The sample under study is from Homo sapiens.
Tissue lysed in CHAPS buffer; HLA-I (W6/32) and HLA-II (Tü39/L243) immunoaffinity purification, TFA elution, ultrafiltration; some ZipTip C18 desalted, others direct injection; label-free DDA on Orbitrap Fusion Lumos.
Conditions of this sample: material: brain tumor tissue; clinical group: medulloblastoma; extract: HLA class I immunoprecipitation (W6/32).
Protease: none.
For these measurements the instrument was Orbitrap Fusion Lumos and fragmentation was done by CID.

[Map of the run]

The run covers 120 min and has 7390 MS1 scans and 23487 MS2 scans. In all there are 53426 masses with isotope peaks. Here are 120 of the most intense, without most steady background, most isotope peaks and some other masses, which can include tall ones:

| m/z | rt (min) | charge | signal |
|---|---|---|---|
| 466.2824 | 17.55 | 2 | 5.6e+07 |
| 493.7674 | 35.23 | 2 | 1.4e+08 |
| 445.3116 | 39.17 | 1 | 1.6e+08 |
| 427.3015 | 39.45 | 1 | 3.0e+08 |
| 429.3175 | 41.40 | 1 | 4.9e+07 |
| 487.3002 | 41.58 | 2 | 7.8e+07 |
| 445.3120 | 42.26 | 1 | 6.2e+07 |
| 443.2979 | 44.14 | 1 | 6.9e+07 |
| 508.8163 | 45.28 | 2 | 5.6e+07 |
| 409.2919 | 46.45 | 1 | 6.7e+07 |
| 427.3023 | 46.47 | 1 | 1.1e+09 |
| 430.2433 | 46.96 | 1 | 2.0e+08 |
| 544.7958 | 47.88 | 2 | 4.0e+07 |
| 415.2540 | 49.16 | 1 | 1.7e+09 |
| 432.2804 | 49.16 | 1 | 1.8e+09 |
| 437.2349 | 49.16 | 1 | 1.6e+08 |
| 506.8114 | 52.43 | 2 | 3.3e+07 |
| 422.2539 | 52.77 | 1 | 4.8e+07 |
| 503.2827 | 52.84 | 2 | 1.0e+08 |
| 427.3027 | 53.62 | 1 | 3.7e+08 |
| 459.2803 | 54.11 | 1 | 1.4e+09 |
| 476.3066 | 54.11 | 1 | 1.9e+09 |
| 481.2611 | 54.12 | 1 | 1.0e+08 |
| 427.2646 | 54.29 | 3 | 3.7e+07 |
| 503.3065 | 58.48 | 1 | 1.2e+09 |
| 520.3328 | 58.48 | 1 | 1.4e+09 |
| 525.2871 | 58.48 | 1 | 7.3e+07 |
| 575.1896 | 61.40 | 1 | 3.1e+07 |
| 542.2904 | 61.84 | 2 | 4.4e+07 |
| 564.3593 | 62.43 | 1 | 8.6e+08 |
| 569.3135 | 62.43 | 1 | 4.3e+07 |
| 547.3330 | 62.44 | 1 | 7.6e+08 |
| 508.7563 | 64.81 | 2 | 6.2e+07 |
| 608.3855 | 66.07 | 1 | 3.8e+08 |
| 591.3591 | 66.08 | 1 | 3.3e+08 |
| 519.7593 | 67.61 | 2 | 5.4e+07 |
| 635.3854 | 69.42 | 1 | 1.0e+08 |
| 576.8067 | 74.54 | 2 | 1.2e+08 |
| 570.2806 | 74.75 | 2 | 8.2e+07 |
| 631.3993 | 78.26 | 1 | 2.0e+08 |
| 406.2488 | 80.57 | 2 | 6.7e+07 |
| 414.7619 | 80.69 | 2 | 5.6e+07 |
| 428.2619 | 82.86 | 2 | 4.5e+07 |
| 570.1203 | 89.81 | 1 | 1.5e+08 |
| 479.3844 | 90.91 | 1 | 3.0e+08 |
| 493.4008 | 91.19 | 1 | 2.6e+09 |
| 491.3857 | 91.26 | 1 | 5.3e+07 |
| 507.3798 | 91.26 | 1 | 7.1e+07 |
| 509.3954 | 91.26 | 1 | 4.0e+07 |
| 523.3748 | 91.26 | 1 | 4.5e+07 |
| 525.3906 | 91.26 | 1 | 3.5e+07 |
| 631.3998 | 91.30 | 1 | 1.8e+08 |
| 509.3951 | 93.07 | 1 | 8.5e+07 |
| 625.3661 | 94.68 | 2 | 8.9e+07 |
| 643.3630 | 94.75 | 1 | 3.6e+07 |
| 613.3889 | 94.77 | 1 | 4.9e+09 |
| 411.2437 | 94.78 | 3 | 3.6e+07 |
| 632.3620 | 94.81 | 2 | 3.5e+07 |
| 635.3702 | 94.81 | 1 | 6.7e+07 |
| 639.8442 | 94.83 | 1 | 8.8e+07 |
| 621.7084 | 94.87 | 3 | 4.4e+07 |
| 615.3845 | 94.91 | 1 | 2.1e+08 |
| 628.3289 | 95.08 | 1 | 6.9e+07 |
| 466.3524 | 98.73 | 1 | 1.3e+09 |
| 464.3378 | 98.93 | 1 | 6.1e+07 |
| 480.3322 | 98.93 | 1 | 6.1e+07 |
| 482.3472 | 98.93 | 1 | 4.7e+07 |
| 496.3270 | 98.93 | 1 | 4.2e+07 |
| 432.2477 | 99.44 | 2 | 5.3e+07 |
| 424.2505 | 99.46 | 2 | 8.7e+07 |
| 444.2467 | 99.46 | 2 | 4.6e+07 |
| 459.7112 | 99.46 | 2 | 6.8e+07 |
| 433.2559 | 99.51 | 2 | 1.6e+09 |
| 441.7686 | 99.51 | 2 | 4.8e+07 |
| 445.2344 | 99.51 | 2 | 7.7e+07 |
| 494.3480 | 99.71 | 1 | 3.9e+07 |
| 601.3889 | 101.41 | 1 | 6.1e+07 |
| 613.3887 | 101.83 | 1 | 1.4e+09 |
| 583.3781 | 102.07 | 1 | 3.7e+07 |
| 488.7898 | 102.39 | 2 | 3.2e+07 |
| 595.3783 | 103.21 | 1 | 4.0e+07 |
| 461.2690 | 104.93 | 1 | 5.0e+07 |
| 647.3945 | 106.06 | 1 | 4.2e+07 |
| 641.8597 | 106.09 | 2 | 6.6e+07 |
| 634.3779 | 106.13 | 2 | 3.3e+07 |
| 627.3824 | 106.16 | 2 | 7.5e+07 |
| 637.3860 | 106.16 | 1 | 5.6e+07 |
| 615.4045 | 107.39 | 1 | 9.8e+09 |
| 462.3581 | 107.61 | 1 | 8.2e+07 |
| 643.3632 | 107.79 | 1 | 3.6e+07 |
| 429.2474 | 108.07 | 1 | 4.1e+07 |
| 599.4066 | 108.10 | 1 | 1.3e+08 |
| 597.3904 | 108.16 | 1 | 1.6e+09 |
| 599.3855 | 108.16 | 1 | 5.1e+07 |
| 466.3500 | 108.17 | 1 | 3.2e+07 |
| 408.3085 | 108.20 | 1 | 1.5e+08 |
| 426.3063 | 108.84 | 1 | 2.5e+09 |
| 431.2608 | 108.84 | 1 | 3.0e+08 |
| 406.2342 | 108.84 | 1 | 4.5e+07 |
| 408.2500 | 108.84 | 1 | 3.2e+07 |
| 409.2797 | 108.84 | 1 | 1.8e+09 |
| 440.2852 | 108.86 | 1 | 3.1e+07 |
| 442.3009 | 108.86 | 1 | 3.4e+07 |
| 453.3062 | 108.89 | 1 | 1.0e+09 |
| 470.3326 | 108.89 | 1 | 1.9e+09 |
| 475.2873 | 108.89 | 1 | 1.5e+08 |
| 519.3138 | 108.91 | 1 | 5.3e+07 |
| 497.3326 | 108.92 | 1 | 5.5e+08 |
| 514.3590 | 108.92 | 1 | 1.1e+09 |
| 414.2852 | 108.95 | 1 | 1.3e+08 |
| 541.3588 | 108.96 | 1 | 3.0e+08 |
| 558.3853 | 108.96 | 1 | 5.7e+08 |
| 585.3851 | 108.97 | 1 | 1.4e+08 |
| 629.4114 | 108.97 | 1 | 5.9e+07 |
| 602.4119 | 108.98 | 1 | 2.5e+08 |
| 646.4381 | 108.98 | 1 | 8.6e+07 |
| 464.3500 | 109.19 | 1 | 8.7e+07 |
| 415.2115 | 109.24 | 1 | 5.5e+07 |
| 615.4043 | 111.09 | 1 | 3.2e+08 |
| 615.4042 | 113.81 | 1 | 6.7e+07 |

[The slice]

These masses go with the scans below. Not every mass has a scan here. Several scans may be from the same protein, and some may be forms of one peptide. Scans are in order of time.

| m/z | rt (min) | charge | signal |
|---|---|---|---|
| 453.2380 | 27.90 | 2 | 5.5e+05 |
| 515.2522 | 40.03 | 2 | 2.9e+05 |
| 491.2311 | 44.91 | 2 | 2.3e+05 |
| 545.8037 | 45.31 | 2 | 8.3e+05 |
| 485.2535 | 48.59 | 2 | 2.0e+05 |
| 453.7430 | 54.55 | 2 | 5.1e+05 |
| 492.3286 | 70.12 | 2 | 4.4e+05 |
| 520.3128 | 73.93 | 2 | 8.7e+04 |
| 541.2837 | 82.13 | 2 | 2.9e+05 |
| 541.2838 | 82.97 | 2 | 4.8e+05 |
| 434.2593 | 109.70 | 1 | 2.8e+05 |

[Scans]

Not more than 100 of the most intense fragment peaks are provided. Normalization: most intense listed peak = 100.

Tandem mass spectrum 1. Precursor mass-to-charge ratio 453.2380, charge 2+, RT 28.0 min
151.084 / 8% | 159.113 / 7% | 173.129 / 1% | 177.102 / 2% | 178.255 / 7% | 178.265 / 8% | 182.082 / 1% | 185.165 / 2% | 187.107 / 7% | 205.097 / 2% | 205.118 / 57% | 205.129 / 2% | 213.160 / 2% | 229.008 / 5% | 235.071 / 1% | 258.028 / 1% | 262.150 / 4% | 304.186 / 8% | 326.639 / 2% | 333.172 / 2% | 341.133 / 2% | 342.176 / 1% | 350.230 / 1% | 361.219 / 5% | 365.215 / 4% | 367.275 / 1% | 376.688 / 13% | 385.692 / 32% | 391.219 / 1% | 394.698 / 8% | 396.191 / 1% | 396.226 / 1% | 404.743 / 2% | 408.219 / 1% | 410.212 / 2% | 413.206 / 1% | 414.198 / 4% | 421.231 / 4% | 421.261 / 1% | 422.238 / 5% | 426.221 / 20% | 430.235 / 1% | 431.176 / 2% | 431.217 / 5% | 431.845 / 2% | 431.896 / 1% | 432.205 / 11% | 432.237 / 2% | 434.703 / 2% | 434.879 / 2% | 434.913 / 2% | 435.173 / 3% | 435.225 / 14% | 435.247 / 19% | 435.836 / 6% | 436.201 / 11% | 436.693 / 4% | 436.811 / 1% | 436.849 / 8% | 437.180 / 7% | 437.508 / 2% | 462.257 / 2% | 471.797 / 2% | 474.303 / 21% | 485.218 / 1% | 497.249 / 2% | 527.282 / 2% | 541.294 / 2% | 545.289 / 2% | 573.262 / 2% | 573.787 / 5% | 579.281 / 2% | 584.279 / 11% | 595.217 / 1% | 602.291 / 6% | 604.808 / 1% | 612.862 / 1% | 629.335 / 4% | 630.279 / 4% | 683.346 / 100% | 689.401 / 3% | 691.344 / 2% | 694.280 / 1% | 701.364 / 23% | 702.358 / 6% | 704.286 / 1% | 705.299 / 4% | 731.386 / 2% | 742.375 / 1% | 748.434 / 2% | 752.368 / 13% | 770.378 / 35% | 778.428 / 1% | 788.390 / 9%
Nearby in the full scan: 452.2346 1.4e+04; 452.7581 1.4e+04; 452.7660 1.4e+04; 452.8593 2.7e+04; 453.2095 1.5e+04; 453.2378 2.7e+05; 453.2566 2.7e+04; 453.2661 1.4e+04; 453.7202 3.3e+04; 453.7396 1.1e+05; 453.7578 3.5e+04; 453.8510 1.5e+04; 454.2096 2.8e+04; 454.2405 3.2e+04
First choice: ESARASVSV
Estimated probability: 0.99
Protein: Alpha-2-macroglobulin (A2M, P01023)
Marked peaks:
187.107	y2-18
205.118	y2
304.186	y3
342.176	b7-18(2+)
385.692	b8-18(2+)
391.219	y4
394.698	b8(2+)
462.257	y5
497.249	b5-18
584.279	b6-18
602.291	b6
683.346	b7-18
689.401	y7
701.364	b7
770.378	b8-18
788.390	b8

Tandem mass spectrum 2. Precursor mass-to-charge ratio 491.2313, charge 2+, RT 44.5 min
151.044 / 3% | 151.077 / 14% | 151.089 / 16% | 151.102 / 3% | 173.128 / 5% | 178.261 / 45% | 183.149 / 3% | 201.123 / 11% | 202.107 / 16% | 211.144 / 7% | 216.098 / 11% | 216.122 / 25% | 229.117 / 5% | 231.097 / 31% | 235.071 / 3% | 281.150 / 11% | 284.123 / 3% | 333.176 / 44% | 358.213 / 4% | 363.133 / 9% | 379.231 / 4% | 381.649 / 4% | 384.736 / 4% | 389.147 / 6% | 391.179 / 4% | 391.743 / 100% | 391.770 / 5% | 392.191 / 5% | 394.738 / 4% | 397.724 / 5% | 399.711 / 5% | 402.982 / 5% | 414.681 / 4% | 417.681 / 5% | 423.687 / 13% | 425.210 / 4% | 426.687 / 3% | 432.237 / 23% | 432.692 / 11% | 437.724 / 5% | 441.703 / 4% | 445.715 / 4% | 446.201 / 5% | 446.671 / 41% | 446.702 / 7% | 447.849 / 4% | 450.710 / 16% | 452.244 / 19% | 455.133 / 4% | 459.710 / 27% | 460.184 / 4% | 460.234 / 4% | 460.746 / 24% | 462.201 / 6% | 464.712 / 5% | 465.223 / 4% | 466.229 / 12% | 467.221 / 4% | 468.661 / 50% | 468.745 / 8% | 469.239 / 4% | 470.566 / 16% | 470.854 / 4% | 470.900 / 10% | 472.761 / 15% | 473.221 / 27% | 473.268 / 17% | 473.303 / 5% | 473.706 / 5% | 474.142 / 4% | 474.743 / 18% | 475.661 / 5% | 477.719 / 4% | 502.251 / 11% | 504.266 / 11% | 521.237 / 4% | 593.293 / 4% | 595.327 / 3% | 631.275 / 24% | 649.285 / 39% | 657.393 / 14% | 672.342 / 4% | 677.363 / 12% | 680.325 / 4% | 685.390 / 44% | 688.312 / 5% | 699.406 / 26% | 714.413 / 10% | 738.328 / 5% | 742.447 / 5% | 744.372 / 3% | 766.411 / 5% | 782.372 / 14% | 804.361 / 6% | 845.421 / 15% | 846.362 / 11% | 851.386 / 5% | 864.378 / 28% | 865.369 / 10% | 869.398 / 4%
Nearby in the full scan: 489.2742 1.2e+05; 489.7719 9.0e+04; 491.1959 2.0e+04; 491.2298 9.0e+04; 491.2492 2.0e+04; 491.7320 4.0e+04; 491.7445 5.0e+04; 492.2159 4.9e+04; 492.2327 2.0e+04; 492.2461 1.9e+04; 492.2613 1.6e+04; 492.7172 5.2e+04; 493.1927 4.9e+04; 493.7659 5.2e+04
First choice: ETASLM[+15.9949]SQV
Estimated probability: 0.99
Protein: Non-receptor tyrosine-protein kinase TYK2 (TYK2, P29597)
Marked peaks:
229.117	y2-17
231.097	b2
284.123	b3-18
333.176	y3
462.201	y4-18
502.251	b5
593.293	y5
631.275	b6-18
649.285	b6
680.325	y6
846.362	b8-18
864.378	b8

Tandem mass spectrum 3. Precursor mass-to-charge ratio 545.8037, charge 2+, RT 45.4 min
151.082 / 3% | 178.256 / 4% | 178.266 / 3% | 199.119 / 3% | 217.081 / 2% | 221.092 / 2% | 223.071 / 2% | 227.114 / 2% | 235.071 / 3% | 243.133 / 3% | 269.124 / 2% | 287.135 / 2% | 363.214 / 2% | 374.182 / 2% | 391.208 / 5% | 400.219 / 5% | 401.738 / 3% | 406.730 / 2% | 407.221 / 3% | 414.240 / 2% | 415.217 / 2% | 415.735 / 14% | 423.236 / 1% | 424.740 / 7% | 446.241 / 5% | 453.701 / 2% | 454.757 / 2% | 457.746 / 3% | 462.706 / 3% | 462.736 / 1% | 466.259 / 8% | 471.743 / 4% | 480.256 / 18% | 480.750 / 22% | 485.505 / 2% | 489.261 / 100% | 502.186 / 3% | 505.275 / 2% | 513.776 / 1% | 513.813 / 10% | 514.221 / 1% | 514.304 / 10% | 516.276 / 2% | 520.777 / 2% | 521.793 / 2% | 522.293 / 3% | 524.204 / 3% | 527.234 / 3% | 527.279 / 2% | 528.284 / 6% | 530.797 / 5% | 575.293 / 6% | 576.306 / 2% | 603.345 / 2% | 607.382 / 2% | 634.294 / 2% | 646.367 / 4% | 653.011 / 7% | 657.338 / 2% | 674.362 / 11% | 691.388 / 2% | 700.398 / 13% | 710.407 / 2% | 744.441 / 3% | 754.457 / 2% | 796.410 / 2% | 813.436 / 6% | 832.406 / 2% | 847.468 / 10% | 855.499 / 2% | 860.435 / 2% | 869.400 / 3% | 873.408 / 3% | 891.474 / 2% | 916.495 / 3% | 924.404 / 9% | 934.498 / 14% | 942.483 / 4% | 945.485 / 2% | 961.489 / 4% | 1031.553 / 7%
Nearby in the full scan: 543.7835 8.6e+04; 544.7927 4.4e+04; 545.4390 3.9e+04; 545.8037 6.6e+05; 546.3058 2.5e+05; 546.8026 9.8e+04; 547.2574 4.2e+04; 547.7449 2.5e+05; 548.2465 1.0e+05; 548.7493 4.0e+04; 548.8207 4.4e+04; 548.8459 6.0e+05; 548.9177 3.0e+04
First choice: RSFPSVREL
Estimated probability: 0.99
Protein: Non-receptor tyrosine-protein kinase TYK2 (TYK2, P29597)
Marked peaks:
227.114	b2-17
243.133	y2-18
363.214	a3
374.182	b3-17
391.208	b3
400.219	y3-17
406.730	b7-18(2+)
407.221	b7-17(2+)
415.735	b7(2+)
471.743	b8-17(2+)
480.256	b8(2+)
575.293	b5
603.345	y5
646.367	a6
657.338	b6-17
674.362	b6
700.398	y6
813.436	b7-17
847.468	y7
916.495	y8-18
934.498	y8
942.483	b8-17
Further peaks fit a co-eluting peptide: SLM[+15.9949]HSFILK/2 at m/z 546.30, with y5 607.382, y6 744.441, b7 832.406, y7 891.474, b8 945.485

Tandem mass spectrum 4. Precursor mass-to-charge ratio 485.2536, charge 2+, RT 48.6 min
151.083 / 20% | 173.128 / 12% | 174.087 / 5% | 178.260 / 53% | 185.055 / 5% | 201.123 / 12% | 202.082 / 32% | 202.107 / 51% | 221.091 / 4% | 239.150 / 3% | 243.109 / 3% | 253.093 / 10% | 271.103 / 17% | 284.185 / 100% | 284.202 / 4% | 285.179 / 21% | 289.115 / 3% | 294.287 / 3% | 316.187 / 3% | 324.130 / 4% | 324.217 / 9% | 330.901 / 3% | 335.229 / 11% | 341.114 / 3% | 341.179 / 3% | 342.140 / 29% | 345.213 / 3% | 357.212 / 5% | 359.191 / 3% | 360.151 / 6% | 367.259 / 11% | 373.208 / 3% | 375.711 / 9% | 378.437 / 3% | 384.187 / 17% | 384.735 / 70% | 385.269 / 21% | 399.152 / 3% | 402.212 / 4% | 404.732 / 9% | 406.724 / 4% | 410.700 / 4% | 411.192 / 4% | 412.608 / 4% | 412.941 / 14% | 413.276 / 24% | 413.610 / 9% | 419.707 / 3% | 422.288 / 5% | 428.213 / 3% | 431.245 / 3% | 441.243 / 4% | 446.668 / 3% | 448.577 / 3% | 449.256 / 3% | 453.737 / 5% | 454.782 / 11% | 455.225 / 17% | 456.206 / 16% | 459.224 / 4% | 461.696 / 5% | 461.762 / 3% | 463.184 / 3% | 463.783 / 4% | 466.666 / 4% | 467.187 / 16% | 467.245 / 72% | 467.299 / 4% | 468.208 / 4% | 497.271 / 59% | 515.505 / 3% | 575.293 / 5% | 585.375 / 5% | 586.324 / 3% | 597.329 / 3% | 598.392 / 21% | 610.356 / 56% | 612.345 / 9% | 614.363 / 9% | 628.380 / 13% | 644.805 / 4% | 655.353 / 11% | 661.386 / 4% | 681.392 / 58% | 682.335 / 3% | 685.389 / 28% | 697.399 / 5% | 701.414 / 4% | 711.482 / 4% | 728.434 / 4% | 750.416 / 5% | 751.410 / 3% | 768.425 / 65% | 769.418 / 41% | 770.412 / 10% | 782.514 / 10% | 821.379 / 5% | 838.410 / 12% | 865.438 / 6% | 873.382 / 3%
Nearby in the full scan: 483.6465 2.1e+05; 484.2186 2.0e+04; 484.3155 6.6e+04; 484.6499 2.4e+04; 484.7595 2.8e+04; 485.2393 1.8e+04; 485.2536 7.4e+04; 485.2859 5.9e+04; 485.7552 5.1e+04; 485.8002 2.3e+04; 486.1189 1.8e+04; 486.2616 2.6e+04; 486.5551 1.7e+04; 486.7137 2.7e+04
First choice: NSSAIIDHI
Estimated probability: 0.99
Protein: Serine/threonine-protein kinase Kist (UHMK1, Q8TAS1)
Marked peaks:
174.087	a2
185.055	b2-17
202.082	b2
271.103	b3-18
289.115	b3
342.140	b4-18
359.191	internal-SSAI
360.151	b4
375.711	y7-18(2+)
384.187	y3
410.700	b8-18(2+)
411.192	b8-17(2+)
419.707	b8(2+)
455.225	b5-18
456.206	b5-17
497.271	y4
586.324	b6
610.356	y5
681.392	y6
750.416	y7-18
768.425	y7
821.379	b8-17
838.410	b8

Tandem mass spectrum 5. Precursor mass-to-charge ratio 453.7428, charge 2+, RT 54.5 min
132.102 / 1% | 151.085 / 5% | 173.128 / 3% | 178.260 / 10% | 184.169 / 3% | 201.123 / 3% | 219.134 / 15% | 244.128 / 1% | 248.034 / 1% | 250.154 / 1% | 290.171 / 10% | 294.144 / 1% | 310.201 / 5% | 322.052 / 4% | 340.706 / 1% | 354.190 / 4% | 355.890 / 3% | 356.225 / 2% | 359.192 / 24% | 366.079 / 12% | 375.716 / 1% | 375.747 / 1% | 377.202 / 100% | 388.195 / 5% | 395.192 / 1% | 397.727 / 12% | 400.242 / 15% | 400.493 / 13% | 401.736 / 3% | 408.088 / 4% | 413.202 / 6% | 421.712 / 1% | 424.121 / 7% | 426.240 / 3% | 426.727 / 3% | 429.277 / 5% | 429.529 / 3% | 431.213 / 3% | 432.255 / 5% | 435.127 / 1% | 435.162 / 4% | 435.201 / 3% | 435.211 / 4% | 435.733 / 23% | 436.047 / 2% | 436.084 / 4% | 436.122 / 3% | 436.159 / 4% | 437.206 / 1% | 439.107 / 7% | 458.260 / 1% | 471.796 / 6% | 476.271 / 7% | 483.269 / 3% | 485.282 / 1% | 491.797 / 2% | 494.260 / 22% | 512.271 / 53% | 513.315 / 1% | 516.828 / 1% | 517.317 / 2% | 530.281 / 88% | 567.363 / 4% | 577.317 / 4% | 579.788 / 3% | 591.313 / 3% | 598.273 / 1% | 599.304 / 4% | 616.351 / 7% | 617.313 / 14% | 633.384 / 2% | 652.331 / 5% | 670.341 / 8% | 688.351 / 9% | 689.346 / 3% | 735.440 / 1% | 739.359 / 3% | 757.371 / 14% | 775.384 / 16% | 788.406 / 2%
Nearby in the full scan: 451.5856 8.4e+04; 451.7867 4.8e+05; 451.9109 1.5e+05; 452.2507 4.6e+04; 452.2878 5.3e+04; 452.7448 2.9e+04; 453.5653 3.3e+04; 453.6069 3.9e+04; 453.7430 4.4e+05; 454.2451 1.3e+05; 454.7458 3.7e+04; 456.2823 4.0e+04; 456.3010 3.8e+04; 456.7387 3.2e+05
First choice: ETVTVSASL
Estimated probability: 0.99
Protein: Alpha-2-macroglobulin (A2M, P01023) (or a close relative)
Marked peaks:
132.102	y1
201.123	y2-18
219.134	y2
290.171	y3
359.192	y4-18
377.202	y4
413.202	b4-18
431.213	b4
458.260	y5-18
476.271	y5
512.271	b5-18
530.281	b5
577.317	y6
599.304	b6-18
617.313	b6
670.341	b7-18
688.351	b7
757.371	b8-18
775.384	b8

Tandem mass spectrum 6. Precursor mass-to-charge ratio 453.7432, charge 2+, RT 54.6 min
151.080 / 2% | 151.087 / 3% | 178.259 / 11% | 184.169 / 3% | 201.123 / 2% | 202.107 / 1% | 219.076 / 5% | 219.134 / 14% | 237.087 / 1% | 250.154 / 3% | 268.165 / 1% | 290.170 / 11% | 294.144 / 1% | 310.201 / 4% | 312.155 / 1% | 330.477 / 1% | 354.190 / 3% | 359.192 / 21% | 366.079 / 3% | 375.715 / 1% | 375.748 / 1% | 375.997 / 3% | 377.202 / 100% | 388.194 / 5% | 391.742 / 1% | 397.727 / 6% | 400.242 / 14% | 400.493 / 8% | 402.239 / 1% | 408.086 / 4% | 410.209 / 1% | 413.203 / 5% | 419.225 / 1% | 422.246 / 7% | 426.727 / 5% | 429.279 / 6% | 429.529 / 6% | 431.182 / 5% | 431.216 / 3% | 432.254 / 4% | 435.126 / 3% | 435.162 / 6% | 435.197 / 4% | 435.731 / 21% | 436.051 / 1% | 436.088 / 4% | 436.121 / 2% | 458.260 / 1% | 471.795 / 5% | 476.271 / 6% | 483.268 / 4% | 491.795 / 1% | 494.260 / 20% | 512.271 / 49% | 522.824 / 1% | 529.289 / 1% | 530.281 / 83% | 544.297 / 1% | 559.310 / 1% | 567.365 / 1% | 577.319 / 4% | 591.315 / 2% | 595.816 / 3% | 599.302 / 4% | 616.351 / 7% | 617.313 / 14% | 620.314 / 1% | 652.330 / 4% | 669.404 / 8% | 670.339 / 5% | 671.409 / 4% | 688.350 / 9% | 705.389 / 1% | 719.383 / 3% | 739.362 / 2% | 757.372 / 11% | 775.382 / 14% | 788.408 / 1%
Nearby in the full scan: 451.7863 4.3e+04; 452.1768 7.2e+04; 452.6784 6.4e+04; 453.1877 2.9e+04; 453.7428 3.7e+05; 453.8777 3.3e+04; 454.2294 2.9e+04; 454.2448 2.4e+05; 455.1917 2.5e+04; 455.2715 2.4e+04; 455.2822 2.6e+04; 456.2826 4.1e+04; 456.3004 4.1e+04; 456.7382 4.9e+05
The same precursor as scan 5 and at about the same time. Recurring here: scan 5's b6, b7, b8, y2, y3, y4, y5 and y6.
First choice: ETVTVSASL
Estimated probability: 0.99
Protein: Alpha-2-macroglobulin (A2M, P01023) (or a close relative)
Marked peaks:
201.123	y2-18
219.134	y2
290.170	y3
312.155	b3-18
359.192	y4-18
377.202	y4
413.203	b4-18
431.216	b4
458.260	y5-18
476.271	y5
512.271	b5-18
530.281	b5
559.310	y6-18
577.319	y6
599.302	b6-18
617.313	b6
670.339	b7-18
688.350	b7
757.372	b8-18
775.382	b8

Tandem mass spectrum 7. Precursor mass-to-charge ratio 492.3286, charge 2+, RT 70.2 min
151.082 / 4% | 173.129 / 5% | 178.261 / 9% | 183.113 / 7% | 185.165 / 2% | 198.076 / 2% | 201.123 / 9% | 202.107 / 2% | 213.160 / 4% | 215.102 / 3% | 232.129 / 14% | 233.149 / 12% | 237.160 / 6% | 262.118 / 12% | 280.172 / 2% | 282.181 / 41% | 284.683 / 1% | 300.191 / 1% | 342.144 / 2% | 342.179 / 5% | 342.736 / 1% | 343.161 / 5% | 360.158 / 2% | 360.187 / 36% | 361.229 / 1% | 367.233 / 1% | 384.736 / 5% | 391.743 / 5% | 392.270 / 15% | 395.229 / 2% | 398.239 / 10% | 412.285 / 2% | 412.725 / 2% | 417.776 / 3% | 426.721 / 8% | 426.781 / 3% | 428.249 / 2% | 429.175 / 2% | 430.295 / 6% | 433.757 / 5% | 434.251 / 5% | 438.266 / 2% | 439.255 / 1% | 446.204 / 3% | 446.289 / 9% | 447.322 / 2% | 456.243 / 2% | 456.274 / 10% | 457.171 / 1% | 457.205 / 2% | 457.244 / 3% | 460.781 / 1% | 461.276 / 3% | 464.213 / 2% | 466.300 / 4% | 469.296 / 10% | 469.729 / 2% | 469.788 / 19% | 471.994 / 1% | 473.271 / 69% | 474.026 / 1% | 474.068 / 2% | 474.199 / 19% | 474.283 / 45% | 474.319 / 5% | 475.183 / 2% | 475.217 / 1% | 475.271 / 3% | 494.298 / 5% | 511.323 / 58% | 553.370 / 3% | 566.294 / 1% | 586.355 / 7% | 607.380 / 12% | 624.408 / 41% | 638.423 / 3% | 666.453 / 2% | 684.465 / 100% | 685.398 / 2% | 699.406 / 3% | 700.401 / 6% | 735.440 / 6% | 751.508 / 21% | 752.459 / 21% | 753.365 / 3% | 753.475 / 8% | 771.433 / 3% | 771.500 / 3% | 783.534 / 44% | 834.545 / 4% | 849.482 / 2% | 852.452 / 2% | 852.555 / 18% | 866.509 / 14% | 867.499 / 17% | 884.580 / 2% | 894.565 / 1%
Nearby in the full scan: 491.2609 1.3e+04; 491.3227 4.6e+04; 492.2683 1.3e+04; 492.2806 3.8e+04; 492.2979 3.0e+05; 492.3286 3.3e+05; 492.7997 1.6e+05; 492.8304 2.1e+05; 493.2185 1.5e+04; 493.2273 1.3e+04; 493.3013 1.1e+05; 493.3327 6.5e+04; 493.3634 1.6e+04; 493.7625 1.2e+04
First choice: VTVPKIITI
Estimated probability: 0.99
Protein: Alpha-2-macroglobulin (A2M, P01023)
Marked peaks:
173.129	a2
183.113	b2-18
201.123	b2
233.149	y2
282.181	b3-18
300.191	b3
342.736	y6(2+)
392.270	y7(2+)
417.776	b8-18(2+)
426.781	b8(2+)
553.370	internal-PKIIT
638.423	b6
666.453	y6-18
684.465	y6
751.508	b7
783.534	y7
834.545	b8-18
852.555	b8
884.580	y8
Further peaks fit a co-eluting peptide: LVANIIQNV/2 at m/z 492.30, with b2 213.160, y2 232.129, y3 360.187, b4 398.239, y4 473.271, b5 511.323, y5 586.355, b6 624.408, y6 700.401, y7 771.433, b8 866.509

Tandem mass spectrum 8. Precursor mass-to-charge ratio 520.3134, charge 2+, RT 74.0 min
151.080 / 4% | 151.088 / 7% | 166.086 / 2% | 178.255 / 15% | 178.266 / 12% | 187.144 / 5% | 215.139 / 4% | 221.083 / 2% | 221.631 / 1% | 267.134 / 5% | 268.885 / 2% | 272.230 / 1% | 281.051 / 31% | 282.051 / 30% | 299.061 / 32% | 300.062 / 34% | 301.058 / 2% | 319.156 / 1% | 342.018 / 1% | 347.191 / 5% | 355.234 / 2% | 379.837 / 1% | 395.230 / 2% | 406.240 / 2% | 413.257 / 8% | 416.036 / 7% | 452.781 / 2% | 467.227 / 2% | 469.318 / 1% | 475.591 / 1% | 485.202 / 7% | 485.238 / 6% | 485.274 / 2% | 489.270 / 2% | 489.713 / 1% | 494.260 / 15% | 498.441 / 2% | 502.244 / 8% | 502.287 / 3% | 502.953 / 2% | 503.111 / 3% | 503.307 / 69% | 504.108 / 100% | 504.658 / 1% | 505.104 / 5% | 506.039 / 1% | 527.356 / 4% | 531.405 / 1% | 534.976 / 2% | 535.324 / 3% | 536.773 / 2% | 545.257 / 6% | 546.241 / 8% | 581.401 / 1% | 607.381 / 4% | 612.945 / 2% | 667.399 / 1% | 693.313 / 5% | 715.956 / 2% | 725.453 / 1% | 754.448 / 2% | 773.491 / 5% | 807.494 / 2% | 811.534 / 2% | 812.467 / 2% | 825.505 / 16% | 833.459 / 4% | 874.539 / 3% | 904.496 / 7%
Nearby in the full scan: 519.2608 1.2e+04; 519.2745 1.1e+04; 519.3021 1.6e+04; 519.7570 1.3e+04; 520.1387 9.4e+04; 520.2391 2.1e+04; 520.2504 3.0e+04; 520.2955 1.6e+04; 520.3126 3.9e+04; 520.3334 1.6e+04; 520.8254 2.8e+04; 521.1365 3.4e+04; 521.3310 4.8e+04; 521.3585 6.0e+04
First choice: LTAFVLKTF
Estimated probability: 0.90
Protein: Alpha-2-macroglobulin (A2M, P01023) (or a close relative)
Marked peaks:
166.086	y1
187.144	a2
215.139	b2
267.134	y2
395.230	y3
607.381	y5
754.448	y6
773.491	b7
874.539	b8

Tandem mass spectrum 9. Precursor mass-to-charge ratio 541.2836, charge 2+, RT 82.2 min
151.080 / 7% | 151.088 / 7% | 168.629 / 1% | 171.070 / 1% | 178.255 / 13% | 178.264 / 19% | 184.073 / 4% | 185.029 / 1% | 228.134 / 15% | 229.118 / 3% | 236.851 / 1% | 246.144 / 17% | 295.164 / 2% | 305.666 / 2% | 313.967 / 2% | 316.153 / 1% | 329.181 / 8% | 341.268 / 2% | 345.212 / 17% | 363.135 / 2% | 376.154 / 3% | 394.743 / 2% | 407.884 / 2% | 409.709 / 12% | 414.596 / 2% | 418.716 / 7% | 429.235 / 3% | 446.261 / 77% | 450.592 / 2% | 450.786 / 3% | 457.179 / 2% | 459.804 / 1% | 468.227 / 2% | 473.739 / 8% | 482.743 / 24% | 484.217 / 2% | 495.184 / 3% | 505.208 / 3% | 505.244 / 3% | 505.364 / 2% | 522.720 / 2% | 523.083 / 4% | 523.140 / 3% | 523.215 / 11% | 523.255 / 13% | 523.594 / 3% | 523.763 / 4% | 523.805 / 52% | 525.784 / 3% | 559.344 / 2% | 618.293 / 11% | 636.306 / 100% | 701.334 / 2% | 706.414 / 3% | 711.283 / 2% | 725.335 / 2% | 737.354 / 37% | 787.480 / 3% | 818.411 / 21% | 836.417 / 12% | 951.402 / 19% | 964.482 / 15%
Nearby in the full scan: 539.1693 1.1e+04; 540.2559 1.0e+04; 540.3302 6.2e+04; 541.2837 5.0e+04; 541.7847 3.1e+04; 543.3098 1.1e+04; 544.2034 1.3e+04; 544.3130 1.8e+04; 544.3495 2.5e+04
First choice: EVM[+15.9949]FLTVQV
Estimated probability: 0.99
Protein: Alpha-2-macroglobulin (A2M, P01023)
Marked peaks:
228.134	y2-18
229.118	b2
246.144	y2
329.181	internal-TVQ
345.212	y3
376.154	b3
429.235	y4-17
446.261	y4
505.208	b4-18
523.215	b4
559.344	y5
618.293	b5-18
636.306	b5
706.414	y6
737.354	b6
818.411	b7-18
836.417	b7
964.482	b8

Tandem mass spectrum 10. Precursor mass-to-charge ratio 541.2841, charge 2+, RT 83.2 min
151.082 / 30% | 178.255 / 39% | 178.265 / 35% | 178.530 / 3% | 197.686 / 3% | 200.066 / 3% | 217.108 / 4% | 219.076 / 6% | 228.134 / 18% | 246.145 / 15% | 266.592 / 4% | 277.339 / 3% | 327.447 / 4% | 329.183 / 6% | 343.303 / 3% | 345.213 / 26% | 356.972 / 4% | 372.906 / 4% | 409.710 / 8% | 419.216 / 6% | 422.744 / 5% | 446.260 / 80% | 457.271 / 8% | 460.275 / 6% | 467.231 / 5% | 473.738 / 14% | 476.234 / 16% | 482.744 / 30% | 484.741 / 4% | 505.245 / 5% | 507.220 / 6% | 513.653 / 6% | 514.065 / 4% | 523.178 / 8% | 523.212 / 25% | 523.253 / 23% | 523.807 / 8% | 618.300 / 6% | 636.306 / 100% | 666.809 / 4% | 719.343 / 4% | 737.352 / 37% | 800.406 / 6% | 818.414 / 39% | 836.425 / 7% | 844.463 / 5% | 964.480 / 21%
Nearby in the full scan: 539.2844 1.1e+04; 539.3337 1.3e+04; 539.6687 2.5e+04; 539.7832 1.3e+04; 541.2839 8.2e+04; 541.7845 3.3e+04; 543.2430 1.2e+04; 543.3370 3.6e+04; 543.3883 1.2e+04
The same precursor as scan 9. Recurring here: that scan's b5, b6, b7, b8, y2, y3 and y4.
First choice: EVM[+15.9949]FLTVQV
Estimated probability: 0.99
Protein: Alpha-2-macroglobulin (A2M, P01023)
Marked peaks:
228.134	y2-18
246.145	y2
329.183	internal-TVQ
345.213	y3
446.260	y4
618.300	b5-18
636.306	b5
719.343	b6-18
737.352	b6
818.414	b7-18
836.425	b7
964.480	b8

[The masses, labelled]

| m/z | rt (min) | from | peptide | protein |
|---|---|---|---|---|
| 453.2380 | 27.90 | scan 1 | ESARASVSV | A2M |
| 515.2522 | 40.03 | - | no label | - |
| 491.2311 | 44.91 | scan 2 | ETASLM[+15.9949]SQV | TYK2 |
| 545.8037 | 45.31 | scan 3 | RSFPSVREL | TYK2 |
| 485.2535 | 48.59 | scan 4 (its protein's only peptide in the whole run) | NSSAIIDHI | UHMK1 (rests on one peptide) |
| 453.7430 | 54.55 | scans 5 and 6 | ETVTVSASL | A2M (or a close relative) |
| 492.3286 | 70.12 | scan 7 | VTVPKIITI | A2M |
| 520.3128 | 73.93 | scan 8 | LTAFVLKTF | A2M (or a close relative) |
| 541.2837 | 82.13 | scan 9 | EVM[+15.9949]FLTVQV | A2M |
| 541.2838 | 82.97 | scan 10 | EVM[+15.9949]FLTVQV | A2M |
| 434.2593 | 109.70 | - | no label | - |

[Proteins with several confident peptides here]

- Scans 1, 5, 6, 7, 8, 9 and 10: 5 peptides of Alpha-2-macroglobulin (A2M, P01023). These scans cover residues 56-64, 99-107, 233-241, 942-950 and 1041-1049 of its 1474 residues. 2 of the peptides could also come from a close relative.
- Scans 2 and 3: 2 peptides of Non-receptor tyrosine-protein kinase TYK2 (TYK2, P29597). These scans cover residues 521-529 and 657-665 of its 1187 residues.